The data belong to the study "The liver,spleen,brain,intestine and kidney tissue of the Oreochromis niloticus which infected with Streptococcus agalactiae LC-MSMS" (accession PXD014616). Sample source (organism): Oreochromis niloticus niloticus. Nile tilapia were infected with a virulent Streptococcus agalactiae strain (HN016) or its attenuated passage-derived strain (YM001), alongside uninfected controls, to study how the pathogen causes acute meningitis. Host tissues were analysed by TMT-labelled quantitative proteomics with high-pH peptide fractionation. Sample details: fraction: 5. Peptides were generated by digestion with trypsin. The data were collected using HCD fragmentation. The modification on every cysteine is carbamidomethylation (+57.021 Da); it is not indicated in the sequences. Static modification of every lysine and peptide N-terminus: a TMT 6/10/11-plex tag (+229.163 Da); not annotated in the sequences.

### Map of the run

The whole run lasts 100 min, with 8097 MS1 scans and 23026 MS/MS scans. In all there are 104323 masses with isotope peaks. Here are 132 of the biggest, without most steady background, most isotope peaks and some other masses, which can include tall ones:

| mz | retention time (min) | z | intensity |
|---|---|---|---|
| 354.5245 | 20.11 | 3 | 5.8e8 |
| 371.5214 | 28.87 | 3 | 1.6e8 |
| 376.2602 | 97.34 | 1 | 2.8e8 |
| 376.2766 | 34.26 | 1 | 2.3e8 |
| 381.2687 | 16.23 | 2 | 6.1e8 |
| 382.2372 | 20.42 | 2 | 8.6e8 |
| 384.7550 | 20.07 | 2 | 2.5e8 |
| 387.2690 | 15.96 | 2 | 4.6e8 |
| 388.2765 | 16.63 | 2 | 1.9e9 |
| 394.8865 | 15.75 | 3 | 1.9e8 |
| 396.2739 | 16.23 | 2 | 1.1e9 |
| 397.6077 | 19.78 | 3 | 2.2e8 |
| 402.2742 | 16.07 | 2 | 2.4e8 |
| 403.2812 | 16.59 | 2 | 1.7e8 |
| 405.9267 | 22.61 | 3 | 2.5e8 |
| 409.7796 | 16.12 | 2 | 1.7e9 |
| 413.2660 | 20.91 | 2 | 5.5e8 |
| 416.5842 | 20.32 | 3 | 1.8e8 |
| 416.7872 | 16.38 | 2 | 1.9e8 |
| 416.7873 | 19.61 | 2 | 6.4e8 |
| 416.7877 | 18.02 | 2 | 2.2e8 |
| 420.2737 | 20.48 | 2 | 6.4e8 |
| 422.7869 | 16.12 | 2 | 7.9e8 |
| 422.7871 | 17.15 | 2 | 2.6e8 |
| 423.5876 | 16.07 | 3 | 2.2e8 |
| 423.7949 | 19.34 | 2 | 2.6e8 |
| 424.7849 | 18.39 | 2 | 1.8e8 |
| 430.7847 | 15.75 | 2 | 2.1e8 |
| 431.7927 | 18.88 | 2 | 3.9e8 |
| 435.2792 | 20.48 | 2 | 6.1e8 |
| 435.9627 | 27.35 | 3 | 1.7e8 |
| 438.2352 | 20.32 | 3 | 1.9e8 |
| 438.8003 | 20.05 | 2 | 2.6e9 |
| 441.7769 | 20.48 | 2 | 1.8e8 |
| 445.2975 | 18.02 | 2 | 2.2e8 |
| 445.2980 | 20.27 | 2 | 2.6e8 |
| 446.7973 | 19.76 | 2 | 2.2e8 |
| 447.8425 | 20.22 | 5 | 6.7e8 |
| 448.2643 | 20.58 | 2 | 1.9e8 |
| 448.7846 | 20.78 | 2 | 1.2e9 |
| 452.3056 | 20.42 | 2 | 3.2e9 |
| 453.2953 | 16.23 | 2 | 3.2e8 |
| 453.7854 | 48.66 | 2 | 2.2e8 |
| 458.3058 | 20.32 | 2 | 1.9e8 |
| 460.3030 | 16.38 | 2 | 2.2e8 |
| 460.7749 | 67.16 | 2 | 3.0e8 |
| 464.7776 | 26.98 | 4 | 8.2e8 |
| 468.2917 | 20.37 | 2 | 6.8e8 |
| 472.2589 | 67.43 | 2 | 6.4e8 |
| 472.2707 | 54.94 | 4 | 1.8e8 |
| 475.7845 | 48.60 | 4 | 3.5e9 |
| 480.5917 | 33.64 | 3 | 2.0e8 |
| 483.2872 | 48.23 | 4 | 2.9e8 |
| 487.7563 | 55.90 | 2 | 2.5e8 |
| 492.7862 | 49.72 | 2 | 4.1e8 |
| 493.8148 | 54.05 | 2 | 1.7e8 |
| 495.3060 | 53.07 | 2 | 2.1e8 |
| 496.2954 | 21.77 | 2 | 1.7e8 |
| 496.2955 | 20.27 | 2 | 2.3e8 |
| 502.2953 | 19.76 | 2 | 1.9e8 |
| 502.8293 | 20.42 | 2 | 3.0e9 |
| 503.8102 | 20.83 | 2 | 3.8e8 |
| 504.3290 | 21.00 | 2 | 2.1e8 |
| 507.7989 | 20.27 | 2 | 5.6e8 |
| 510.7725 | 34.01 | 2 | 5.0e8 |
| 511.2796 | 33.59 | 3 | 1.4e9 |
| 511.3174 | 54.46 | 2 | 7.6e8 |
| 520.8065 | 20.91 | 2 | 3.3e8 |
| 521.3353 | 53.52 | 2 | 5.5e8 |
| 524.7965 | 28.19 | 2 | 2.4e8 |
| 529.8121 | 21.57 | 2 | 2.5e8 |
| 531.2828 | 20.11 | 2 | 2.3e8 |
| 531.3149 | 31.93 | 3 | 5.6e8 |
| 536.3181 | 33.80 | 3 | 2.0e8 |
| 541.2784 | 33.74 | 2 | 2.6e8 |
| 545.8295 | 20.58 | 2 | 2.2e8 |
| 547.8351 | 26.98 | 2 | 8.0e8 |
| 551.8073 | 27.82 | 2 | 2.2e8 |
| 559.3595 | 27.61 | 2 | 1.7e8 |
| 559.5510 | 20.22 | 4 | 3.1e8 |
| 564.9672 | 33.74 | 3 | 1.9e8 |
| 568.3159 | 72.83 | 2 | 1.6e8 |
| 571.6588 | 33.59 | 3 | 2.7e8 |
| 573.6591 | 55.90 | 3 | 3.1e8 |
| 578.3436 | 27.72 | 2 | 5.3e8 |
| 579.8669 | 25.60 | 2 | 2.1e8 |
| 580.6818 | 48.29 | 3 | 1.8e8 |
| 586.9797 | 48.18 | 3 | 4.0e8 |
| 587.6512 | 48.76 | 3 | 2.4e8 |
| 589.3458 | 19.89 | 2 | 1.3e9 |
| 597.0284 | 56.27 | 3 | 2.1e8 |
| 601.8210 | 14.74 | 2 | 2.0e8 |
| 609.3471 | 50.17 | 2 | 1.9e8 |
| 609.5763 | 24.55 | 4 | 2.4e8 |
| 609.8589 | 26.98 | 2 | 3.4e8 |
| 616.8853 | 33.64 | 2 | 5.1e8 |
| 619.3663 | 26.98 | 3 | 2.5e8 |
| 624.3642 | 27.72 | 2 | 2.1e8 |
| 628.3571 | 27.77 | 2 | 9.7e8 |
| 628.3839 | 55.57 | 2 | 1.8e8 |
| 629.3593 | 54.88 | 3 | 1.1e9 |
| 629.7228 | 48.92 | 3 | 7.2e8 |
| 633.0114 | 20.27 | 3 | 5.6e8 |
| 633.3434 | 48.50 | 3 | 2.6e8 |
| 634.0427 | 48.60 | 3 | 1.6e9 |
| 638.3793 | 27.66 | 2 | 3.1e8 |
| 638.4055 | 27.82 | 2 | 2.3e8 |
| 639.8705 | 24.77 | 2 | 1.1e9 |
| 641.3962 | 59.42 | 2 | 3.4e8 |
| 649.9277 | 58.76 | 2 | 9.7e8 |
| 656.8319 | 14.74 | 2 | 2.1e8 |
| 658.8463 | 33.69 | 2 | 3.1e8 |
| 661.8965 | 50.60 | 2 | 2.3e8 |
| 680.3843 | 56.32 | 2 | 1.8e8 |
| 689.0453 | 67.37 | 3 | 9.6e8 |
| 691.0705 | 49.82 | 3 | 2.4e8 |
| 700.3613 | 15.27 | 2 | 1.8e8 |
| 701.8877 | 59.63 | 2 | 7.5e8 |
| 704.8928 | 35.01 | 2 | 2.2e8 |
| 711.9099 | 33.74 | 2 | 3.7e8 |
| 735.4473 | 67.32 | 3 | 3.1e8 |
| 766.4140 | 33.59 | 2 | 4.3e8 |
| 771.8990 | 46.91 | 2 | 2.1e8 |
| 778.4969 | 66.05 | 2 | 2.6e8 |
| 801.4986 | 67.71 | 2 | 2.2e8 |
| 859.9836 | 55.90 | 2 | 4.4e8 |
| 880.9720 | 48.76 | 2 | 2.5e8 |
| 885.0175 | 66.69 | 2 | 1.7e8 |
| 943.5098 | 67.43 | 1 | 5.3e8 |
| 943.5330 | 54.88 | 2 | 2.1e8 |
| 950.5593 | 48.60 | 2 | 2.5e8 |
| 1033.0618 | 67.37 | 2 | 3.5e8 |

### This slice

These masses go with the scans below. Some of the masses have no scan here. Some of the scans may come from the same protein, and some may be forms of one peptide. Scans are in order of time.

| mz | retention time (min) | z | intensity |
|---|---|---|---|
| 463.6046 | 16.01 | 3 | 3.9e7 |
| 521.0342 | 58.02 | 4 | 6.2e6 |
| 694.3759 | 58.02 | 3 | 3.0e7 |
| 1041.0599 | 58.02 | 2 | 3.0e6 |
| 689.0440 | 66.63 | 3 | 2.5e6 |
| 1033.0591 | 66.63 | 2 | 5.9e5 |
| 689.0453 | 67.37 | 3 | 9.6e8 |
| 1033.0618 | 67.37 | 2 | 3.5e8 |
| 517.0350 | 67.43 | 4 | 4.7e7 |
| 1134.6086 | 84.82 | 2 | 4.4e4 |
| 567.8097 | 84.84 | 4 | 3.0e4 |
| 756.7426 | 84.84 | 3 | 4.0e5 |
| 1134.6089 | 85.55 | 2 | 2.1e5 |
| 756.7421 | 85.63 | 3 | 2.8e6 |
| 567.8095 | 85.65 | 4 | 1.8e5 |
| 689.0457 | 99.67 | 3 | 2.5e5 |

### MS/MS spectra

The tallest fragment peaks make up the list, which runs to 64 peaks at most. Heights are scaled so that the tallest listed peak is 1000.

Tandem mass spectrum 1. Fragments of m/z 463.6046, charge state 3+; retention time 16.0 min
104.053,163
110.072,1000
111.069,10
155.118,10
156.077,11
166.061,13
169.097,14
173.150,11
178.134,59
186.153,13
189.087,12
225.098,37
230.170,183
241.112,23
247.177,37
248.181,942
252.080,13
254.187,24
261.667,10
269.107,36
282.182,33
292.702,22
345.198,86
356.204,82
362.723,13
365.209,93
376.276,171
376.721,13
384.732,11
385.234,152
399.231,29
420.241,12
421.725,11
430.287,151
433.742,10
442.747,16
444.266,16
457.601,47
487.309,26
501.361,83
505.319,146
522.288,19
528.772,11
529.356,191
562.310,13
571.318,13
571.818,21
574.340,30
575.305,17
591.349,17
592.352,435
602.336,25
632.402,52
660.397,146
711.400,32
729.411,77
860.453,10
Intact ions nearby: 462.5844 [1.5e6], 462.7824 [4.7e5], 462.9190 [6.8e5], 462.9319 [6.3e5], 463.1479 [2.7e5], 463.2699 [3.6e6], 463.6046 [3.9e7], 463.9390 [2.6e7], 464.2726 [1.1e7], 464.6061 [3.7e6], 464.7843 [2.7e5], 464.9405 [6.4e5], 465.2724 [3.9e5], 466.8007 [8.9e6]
Possible identities:
1) LSVMHSEK: 99%
Protein: a variant or close relative of Hemoglobin subunit epsilon 1 (HBE1, A0A669DNM1)
Peak identities: 110.072 Imm-H, 592.352 y3, 529.356 b3, 230.170 whole tag, 376.276 y1, 104.053 Imm-M, 430.287 b2, 660.397 b4, 505.319 y2, 365.209 y4^2, 501.361 a3, 356.204 y4-H2O^2, 729.411 y4, 632.402 a4, 457.601 prec-H2O^3, 225.098 int(HS), 269.107 int(MH), 711.400 y4-H2O, 574.340 y3-H2O, 399.231 b5^2, 487.309 y2-H2O, 241.112 int(MH-CO), 442.747 b6^2, 421.725 y5-H2O^2, 860.453 y5, 433.742 b6-H2O^2

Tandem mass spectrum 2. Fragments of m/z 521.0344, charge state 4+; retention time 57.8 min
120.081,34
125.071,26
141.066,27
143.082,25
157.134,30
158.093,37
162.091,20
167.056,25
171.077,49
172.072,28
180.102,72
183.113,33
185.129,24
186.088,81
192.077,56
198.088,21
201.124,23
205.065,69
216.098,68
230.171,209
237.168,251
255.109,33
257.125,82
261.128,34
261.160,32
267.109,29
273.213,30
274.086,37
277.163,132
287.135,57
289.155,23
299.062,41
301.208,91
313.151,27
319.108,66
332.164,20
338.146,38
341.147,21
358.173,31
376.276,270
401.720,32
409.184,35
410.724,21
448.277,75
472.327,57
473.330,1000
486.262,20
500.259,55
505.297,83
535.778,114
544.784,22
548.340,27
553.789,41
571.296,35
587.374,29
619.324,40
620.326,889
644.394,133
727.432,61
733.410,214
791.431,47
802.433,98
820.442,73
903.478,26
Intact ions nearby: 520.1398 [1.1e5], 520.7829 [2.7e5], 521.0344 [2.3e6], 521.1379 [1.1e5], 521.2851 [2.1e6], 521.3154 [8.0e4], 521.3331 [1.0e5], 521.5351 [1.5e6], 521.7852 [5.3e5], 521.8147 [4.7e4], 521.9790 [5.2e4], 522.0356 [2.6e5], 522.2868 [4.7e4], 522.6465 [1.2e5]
Possible identities:
1) AFGDLSTNAAIM[+15.9949]GNPK: 99%
Protein: a variant or close relative of Hemoglobin subunit epsilon 1 (HBE1, A0A669DNM1)
Peak identities: 473.330 y2, 620.326 b4, 376.276 y1, 237.168 y2^2, 733.410 b5, 230.171 whole tag, 644.394 y4, 802.433 b6-H2O, 301.208 b1, 505.297 b3, 257.125 int(NAA), 186.088 int(NA), 448.277 b2, 820.442 b6, 205.065 int(M[+15.9949]G), 216.098 int(TN), 319.108 int(M[+15.9949]GN), 727.432 y5-CH4SO, 287.135 int(TNA), 791.431 y5, 158.093 int(NA-CO), 261.128 int(IM[+15.9949]), 120.081 Imm-F, 183.113 int(LS-H2O), 358.173 int(TNAA), 273.213 a1, 157.134 int(AI-CO), 587.374 y3, 172.072 int(GN), 903.478 b7-H2O, 143.082 int(AA), 185.129 int(AI), 201.124 int(LS), 198.088 int(TN-H2O), 332.164 int(AIM[+15.9949])

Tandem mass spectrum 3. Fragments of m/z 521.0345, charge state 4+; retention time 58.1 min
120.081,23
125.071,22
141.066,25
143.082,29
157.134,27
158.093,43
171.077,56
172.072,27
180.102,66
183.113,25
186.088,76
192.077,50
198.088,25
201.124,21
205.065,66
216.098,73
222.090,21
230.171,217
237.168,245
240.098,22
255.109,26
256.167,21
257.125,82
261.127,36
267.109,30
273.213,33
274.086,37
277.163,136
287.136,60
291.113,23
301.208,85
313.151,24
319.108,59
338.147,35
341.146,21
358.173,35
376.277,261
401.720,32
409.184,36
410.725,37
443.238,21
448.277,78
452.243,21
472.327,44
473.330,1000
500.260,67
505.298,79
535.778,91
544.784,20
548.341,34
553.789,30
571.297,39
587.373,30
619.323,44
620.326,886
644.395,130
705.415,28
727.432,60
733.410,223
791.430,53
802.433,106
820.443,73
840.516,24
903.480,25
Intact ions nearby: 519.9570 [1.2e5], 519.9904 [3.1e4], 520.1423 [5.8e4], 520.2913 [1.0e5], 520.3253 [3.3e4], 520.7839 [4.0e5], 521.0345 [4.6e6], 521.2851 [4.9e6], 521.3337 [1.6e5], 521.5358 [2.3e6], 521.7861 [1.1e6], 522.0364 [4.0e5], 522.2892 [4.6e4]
Same precursor as scan 2 and at about the same time. The peaks in common include scan 2's b5, b6, y1, y2, y2^2, y3, y4 and y5.
Possible identities:
1) AFGDLSTNAAIM[+15.9949]GNPK: 99%
Protein: a variant or close relative of Hemoglobin subunit epsilon 1 (HBE1, A0A669DNM1)
Peak identities: 473.330 y2, 620.326 b4, 376.277 y1, 237.168 y2^2, 733.410 b5, 230.171 whole tag, 644.395 y4, 802.433 b6-H2O, 301.208 b1, 257.125 int(NAA), 505.298 b3, 448.277 b2, 186.088 int(NA), 820.443 b6, 216.098 int(TN), 205.065 int(M[+15.9949]G), 287.136 int(TNA), 727.432 y5-CH4SO, 319.108 int(M[+15.9949]GN), 791.430 y5, 158.093 int(NA-CO), 261.127 int(IM[+15.9949]), 358.173 int(TNAA), 273.213 a1, 587.373 y3, 143.082 int(AA), 705.415 a5, 172.072 int(GN), 903.480 b7-H2O, 198.088 int(TN-H2O), 183.113 int(LS-H2O), 840.516 y6-CH4SO, 120.081 Imm-F, 256.167 int(AAI), 201.124 int(LS)

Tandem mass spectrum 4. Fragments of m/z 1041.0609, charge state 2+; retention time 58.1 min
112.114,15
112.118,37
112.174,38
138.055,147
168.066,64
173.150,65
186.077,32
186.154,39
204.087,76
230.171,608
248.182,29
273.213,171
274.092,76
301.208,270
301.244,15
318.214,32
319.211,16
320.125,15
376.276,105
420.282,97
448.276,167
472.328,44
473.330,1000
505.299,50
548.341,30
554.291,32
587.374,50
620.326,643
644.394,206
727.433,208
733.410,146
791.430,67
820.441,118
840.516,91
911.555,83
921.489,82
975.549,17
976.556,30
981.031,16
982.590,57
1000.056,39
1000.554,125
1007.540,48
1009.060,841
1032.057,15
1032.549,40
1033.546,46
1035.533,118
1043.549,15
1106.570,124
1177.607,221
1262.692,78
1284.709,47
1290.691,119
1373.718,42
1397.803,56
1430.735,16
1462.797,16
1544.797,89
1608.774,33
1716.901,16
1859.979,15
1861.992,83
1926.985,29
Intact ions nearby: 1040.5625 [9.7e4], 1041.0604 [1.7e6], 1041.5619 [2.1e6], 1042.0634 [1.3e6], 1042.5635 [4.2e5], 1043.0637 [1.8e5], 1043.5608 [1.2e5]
Same neutral mass as scan 2, in a different charge state and at about the same time. Shared peaks include that scan's b4, b5, b6, y1, y2, y3, y4 and y5.
Possible identities:
1) AFGDLSTNAAIM[+15.9949]GNPK: 99%
Protein: a variant or close relative of Hemoglobin subunit epsilon 1 (HBE1, A0A669DNM1)
Peak identities: 473.330 y2, 1009.060 prec-CH4SO^2, 620.326 b4, 230.171 whole tag, 301.208 b1, 1177.607 b10, 727.433 y5-CH4SO, 644.394 y4, 273.213 a1, 448.276 b2, 733.410 b5, 1106.570 b9, 1290.691 b11, 1035.533 b8, 820.441 b6, 376.276 y1, 420.282 a2, 840.516 y6-CH4SO, 1544.797 b14-CH4SO, 911.555 y7-CH4SO, 921.489 b7, 1262.692 a11, 791.430 y5, 982.590 y8-CH4SO, 1397.803 y12-CH4SO, 505.299 b3, 587.374 y3, 1007.540 a8, 1284.709 y11-CH4SO, 1032.549 prec-NH3^2, 975.549 y7, 1032.057 prec-H2O^2, 320.125 int(FGD)

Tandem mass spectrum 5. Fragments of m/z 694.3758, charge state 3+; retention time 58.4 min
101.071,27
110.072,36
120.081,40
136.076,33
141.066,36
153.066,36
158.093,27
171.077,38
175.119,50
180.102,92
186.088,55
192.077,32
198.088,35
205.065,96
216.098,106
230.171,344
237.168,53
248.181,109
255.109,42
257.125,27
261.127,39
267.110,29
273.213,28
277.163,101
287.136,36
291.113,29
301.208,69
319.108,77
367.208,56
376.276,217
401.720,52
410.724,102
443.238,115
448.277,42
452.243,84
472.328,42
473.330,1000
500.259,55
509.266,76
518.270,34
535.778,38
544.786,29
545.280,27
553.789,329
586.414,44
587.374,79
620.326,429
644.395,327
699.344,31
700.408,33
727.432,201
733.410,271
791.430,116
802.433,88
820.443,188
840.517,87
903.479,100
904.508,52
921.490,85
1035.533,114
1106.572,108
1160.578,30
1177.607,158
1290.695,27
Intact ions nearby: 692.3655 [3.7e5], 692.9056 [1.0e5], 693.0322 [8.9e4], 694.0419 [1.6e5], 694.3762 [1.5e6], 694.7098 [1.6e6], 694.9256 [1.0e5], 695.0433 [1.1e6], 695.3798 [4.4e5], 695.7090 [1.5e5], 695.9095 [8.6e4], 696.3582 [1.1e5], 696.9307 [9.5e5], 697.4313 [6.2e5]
Same neutral mass as scan 4, in a different charge state and at about the same time. Shared peaks include that scan's b9, b10, b11, y1, y2, y3, y4 and y5.
Possible identities:
1) AFGDLSTNAAIM[+15.9949]GNPK: 99%
Protein: a variant or close relative of Hemoglobin subunit epsilon 1 (HBE1, A0A669DNM1)
Peak identities: 473.330 y2, 620.326 b4, 230.171 whole tag, 644.395 y4, 733.410 b5, 376.276 y1, 727.432 y5-CH4SO, 820.443 b6, 1177.607 b10, 791.430 y5, 1035.533 b8, 1106.572 b9, 216.098 int(TN), 903.479 b7-H2O, 205.065 int(M[+15.9949]G), 802.433 b6-H2O, 840.517 y6-CH4SO, 921.490 b7, 587.374 y3, 319.108 int(M[+15.9949]GN), 301.208 b1, 186.088 int(NA), 237.168 y2^2, 904.508 y6, 448.277 b2, 120.081 Imm-F, 261.127 int(IM[+15.9949]), 287.136 int(TNA), 198.088 int(TN-H2O), 1160.578 b10-NH3, 273.213 a1, 1290.695 b11, 158.093 int(NA-CO), 257.125 int(NAA)

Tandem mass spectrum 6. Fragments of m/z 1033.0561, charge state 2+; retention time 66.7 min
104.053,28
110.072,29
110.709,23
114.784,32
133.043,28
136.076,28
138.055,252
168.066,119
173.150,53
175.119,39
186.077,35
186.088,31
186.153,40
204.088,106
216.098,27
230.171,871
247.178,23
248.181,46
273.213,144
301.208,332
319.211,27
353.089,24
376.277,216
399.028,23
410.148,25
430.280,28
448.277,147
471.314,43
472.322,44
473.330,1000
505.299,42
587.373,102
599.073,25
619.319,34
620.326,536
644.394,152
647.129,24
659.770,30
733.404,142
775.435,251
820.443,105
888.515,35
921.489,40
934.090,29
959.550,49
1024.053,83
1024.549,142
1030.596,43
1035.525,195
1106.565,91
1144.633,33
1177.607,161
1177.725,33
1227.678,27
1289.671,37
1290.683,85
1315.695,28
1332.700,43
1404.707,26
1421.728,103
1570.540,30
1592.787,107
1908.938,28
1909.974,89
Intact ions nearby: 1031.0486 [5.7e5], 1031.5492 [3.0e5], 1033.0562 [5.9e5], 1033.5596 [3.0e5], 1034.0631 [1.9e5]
Against scan 5, this peptide measures about 16.01 Da lighter. The peaks in common include scan 5's b8, b9, b10, b11, y1, y2, y3 and y4. Shifted by that mass: scan 5's y5 to 775.435, y6 to 888.515.
Possible identities:
1) AFGDLSTNAAIMGNPK: 90%
Protein: a variant or close relative of Hemoglobin subunit epsilon 1 (HBE1, A0A669DNM1)
Peak identities: 473.330 y2, 230.171 whole tag, 620.326 b4, 301.208 b1, 775.435 y5, 376.277 y1, 1035.525 b8, 1177.607 b10, 644.394 y4, 448.277 b2, 273.213 a1, 733.404 b5, 1024.549 prec-NH3^2, 1592.787 b14, 820.443 b6, 1421.728 b12, 587.373 y3, 1106.565 b9, 1290.683 b11, 1024.053 prec-H2O^2, 959.550 y7, 1332.700 y11, 1030.596 y8, 505.299 b3, 921.489 b7, 888.515 y6, 1144.633 y9, 186.088 int(NA), 1315.695 y11-NH3, 104.053 Imm-M, 216.098 int(TN), 1227.678 y10-H2O, 1404.707 b12-NH3

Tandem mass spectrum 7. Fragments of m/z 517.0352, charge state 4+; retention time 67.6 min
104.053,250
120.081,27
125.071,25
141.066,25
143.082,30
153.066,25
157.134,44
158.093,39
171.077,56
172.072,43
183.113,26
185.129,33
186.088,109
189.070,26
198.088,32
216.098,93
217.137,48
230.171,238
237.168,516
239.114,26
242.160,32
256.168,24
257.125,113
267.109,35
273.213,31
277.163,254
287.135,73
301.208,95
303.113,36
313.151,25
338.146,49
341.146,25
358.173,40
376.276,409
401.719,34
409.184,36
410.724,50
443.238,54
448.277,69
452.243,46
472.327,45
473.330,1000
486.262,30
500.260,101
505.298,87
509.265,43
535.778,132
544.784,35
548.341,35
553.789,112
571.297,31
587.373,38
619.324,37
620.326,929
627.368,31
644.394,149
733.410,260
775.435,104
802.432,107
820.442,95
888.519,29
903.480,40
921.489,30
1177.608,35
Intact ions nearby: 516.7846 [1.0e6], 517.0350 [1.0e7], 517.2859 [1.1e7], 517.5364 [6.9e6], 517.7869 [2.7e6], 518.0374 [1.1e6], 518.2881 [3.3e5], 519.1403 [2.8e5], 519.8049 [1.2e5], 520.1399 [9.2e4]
The same neutral mass as scan 6, at another charge. The peaks in common include that scan's b7, b10, y1, y2, y3, y4, y5 and y6.
Possible identities:
1) AFGDLSTNAAIMGNPK: 99%
Protein: a variant or close relative of Hemoglobin subunit epsilon 1 (HBE1, A0A669DNM1)
Peak identities: 473.330 y2, 620.326 b4, 237.168 y2^2, 376.276 y1, 733.410 b5, 104.053 Imm-M, 230.171 whole tag, 644.394 y4, 257.125 int(NAA), 186.088 int(NA), 802.432 b6-H2O, 775.435 y5, 820.442 b6, 301.208 b1, 216.098 int(TN), 505.298 b3, 287.135 int(TNA), 448.277 b2, 157.134 int(AI-CO), 172.072 int(GN), 358.173 int(TNAA), 903.480 b7-H2O, 158.093 int(NA-CO), 587.373 y3, 303.113 int(MGN), 1177.608 b10, 185.129 int(AI), 198.088 int(TN-H2O), 627.368 y4-NH3, 273.213 a1, 921.489 b7, 143.082 int(AA), 888.519 y6, 120.081 Imm-F, 189.070 int(MG), 256.168 int(AAI)

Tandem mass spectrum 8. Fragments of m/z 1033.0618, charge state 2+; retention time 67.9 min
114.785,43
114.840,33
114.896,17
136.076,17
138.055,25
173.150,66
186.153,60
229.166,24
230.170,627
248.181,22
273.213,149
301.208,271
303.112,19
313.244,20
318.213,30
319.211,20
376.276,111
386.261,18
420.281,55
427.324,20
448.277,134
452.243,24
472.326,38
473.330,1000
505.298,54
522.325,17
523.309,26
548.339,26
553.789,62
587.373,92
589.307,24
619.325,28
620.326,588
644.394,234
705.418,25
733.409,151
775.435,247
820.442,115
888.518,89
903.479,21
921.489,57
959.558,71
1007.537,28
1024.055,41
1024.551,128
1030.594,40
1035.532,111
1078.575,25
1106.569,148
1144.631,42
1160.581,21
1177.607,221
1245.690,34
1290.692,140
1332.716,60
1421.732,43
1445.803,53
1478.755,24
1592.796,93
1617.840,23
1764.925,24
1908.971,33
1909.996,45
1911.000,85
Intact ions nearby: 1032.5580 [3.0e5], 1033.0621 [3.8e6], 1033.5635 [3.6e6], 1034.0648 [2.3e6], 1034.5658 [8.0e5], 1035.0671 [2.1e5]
The same neutral mass as scan 7, in a different charge state and at about the same time. Recurring here: scan 7's b7, b10, y1, y2, y3, y4, y5 and y6.
Possible identities:
1) AFGDLSTNAAIMGNPK: 99%
Protein: a variant or close relative of Hemoglobin subunit epsilon 1 (HBE1, A0A669DNM1)
Peak identities: 473.330 y2, 230.170 whole tag, 620.326 b4, 301.208 b1, 775.435 y5, 644.394 y4, 1177.607 b10, 733.409 b5, 273.213 a1, 1106.569 b9, 1290.692 b11, 448.277 b2, 1024.551 prec-NH3^2, 820.442 b6, 376.276 y1, 1035.532 b8, 1592.796 b14, 587.373 y3, 888.518 y6, 959.558 y7, 1332.716 y11, 921.489 b7, 420.281 a2, 505.298 b3, 1445.803 y12, 1421.732 b12, 1144.631 y9, 1024.055 prec-H2O^2, 1030.594 y8, 1245.690 y10, 1007.537 a8, 705.418 a5, 1078.575 a9, 1478.755 b13, 1764.925 y15, 1617.840 y14, 903.479 b7-H2O, 1160.581 b10-NH3, 303.112 int(MGN)

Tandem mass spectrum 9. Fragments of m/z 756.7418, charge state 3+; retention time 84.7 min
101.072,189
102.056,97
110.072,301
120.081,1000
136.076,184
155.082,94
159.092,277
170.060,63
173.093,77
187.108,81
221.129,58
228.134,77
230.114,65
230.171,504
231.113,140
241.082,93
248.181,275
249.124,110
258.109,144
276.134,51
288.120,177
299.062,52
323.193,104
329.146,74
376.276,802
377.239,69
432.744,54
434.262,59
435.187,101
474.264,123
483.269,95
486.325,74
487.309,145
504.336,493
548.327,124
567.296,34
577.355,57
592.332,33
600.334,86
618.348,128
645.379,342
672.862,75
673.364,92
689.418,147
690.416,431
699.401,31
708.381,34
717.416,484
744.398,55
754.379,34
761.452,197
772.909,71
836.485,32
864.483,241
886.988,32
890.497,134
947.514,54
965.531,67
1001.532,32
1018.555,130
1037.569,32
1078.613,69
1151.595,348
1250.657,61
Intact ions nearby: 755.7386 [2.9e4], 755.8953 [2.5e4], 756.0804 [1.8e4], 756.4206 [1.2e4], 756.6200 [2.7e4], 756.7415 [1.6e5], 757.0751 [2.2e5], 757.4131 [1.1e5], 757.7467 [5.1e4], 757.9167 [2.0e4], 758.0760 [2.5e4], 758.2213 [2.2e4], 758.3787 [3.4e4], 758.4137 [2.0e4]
Possible identities:
1) FGPSVFTADVQEAWQK: 99%
Protein: a variant or close relative of Hemoglobin subunit epsilon 1 (HBE1, A0A669DNM1)
Peak identities: 120.081 Imm-F, 376.276 y1, 230.171 whole tag, 504.336 y2, 717.416 b5, 690.416 y3, 1151.595 b9, 159.092 Imm-W, 864.483 b6, 761.452 y4, 101.072 Imm-Q, 288.120 int(TAD), 689.418 a5, 487.309 y2-NH3, 258.109 int(QE), 231.113 int(FT-H2O), 890.497 y5, 1018.555 y6, 618.348 b4, 249.124 int(FT), 435.187 int(FTAD), 102.056 Imm-E, 155.082 int(GP), 600.334 b4-H2O, 187.108 int(SV), 173.093 int(TA), 228.134 int(VQ), 329.146 int(QEA), 486.325 y2-H2O, 377.239 b1, 965.531 b7, 230.114 int(QE-CO), 1250.657 b10, 434.262 b2, 221.129 int(FT-CO), 947.514 b7-H2O, 836.485 a6, 1001.532 y6-NH3, 699.401 b5-H2O

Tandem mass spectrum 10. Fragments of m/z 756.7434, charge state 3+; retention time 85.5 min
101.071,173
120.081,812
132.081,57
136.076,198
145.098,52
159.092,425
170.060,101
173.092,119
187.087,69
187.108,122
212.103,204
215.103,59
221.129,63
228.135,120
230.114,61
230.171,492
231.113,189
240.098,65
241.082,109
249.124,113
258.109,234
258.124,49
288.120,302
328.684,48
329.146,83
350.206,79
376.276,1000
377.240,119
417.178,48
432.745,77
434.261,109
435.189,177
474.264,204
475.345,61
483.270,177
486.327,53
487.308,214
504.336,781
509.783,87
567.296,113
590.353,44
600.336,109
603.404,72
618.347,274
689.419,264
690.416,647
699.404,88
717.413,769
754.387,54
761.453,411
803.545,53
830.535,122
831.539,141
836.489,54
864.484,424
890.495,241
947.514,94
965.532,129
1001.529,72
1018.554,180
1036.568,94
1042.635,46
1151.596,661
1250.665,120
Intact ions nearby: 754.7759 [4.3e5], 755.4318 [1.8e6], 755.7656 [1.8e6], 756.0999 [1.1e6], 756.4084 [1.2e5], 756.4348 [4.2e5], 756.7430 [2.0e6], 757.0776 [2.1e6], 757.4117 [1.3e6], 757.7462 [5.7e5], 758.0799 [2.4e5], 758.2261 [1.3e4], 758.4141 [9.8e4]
Same precursor as scan 9. Recurring here: scan 9's b9, b10, y1, y2, y3, y4, y5 and y6.
Possible identities:
1) FGPSVFTADVQEAWQK: 99%
Protein: a variant or close relative of Hemoglobin subunit epsilon 1 (HBE1, A0A669DNM1)
Peak identities: 376.276 y1, 120.081 Imm-F, 504.336 y2, 717.413 b5, 1151.596 b9, 690.416 y3, 230.171 whole tag, 159.092 Imm-W, 864.484 b6, 761.453 y4, 288.120 int(TAD), 618.347 b4, 689.419 a5, 890.495 y5, 258.109 int(QE), 487.308 y2-NH3, 231.113 int(FT-H2O), 1018.554 y6, 435.189 int(FTAD), 101.071 Imm-Q, 965.532 b7, 187.108 int(SV), 228.135 int(VQ), 1250.665 b10, 173.092 int(TA), 377.240 b1, 249.124 int(FT), 434.261 b2, 600.336 b4-H2O, 1036.568 b8, 947.514 b7-H2O, 699.404 b5-H2O, 509.783 y6^2, 329.146 int(QEA), 1001.529 y6-NH3, 240.098 int(QE-H2O), 221.129 int(FT-CO), 230.114 int(QE-CO), 215.103 int(DV), 836.489 a6, 486.327 y2-H2O, 145.098 int(TA-CO), 258.124 int(AW), 590.353 a4

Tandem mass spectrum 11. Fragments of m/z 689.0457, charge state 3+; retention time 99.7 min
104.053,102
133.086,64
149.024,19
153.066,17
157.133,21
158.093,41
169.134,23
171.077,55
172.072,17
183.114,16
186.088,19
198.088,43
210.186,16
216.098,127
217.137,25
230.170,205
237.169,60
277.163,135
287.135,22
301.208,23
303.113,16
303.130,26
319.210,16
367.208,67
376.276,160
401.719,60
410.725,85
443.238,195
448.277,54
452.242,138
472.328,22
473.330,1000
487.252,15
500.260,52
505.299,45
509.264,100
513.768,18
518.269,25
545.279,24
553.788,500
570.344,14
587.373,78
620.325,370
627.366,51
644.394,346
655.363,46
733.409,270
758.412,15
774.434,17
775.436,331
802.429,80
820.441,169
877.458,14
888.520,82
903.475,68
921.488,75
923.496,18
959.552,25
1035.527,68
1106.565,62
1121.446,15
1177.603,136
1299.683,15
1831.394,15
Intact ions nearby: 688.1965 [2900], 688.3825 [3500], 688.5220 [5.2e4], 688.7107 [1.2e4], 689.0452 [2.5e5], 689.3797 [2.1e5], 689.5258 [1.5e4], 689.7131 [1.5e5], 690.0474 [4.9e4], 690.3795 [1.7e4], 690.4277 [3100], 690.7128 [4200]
The same neutral mass as scan 7, in a different charge state, but 32 min later. Recurring here: scan 7's b10, y1, y2, y2^2, y3, y4, y5 and y6.
Possible identities:
1) AFGDLSTNAAIMGNPK: 99%
Protein: a variant or close relative of Hemoglobin subunit epsilon 1 (HBE1, A0A669DNM1)
Peak identities: 473.330 y2, 620.325 b4, 644.394 y4, 775.436 y5, 733.409 b5, 230.170 whole tag, 820.441 b6, 376.276 y1, 1177.603 b10, 216.098 int(TN), 104.053 Imm-M, 888.520 y6, 802.429 b6-H2O, 587.373 y3, 921.488 b7, 1035.527 b8, 903.475 b7-H2O, 1106.565 b9, 237.169 y2^2, 448.277 b2, 627.366 y4-NH3, 505.299 b3, 198.088 int(TN-H2O), 158.093 int(NA-CO), 303.130 int(STN), 959.552 y7, 301.208 b1, 287.135 int(TNA), 186.088 int(NA), 172.072 int(GN), 303.113 int(MGN), 758.412 y5-NH3, 570.344 y3-NH3

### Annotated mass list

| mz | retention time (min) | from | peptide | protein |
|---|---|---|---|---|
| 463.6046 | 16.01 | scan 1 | LSVMHSEK | a variant or close relative of HBE1 |
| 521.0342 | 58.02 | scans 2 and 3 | AFGDLSTNAAIM[+15.9949]GNPK | a variant or close relative of HBE1 |
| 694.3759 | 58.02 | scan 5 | AFGDLSTNAAIM[+15.9949]GNPK | a variant or close relative of HBE1 |
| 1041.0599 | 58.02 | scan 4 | AFGDLSTNAAIM[+15.9949]GNPK | a variant or close relative of HBE1 |
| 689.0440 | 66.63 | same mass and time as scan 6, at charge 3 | AFGDLSTNAAIMGNPK | a variant or close relative of HBE1 |
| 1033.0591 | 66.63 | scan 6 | AFGDLSTNAAIMGNPK | a variant or close relative of HBE1 |
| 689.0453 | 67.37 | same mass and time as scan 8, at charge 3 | AFGDLSTNAAIMGNPK | a variant or close relative of HBE1 |
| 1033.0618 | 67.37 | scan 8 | AFGDLSTNAAIMGNPK | a variant or close relative of HBE1 |
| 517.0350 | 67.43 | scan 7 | AFGDLSTNAAIMGNPK | a variant or close relative of HBE1 |
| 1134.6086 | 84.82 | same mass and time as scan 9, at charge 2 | FGPSVFTADVQEAWQK | a variant or close relative of HBE1 |
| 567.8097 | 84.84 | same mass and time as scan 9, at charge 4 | FGPSVFTADVQEAWQK | a variant or close relative of HBE1 |
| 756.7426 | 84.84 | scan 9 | FGPSVFTADVQEAWQK | a variant or close relative of HBE1 |
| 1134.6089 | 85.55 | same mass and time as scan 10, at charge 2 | FGPSVFTADVQEAWQK | a variant or close relative of HBE1 |
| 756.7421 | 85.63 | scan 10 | FGPSVFTADVQEAWQK | a variant or close relative of HBE1 |
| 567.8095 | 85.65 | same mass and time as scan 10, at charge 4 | FGPSVFTADVQEAWQK | a variant or close relative of HBE1 |
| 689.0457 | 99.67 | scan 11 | AFGDLSTNAAIMGNPK | a variant or close relative of HBE1 |

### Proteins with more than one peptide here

- Scans 1, 2, 3, 4, 5, 6, 7, 8, 9, 10 and 11: 3 peptides of Hemoglobin subunit epsilon 1 (HBE1, A0A669DNM1) or of its close relatives.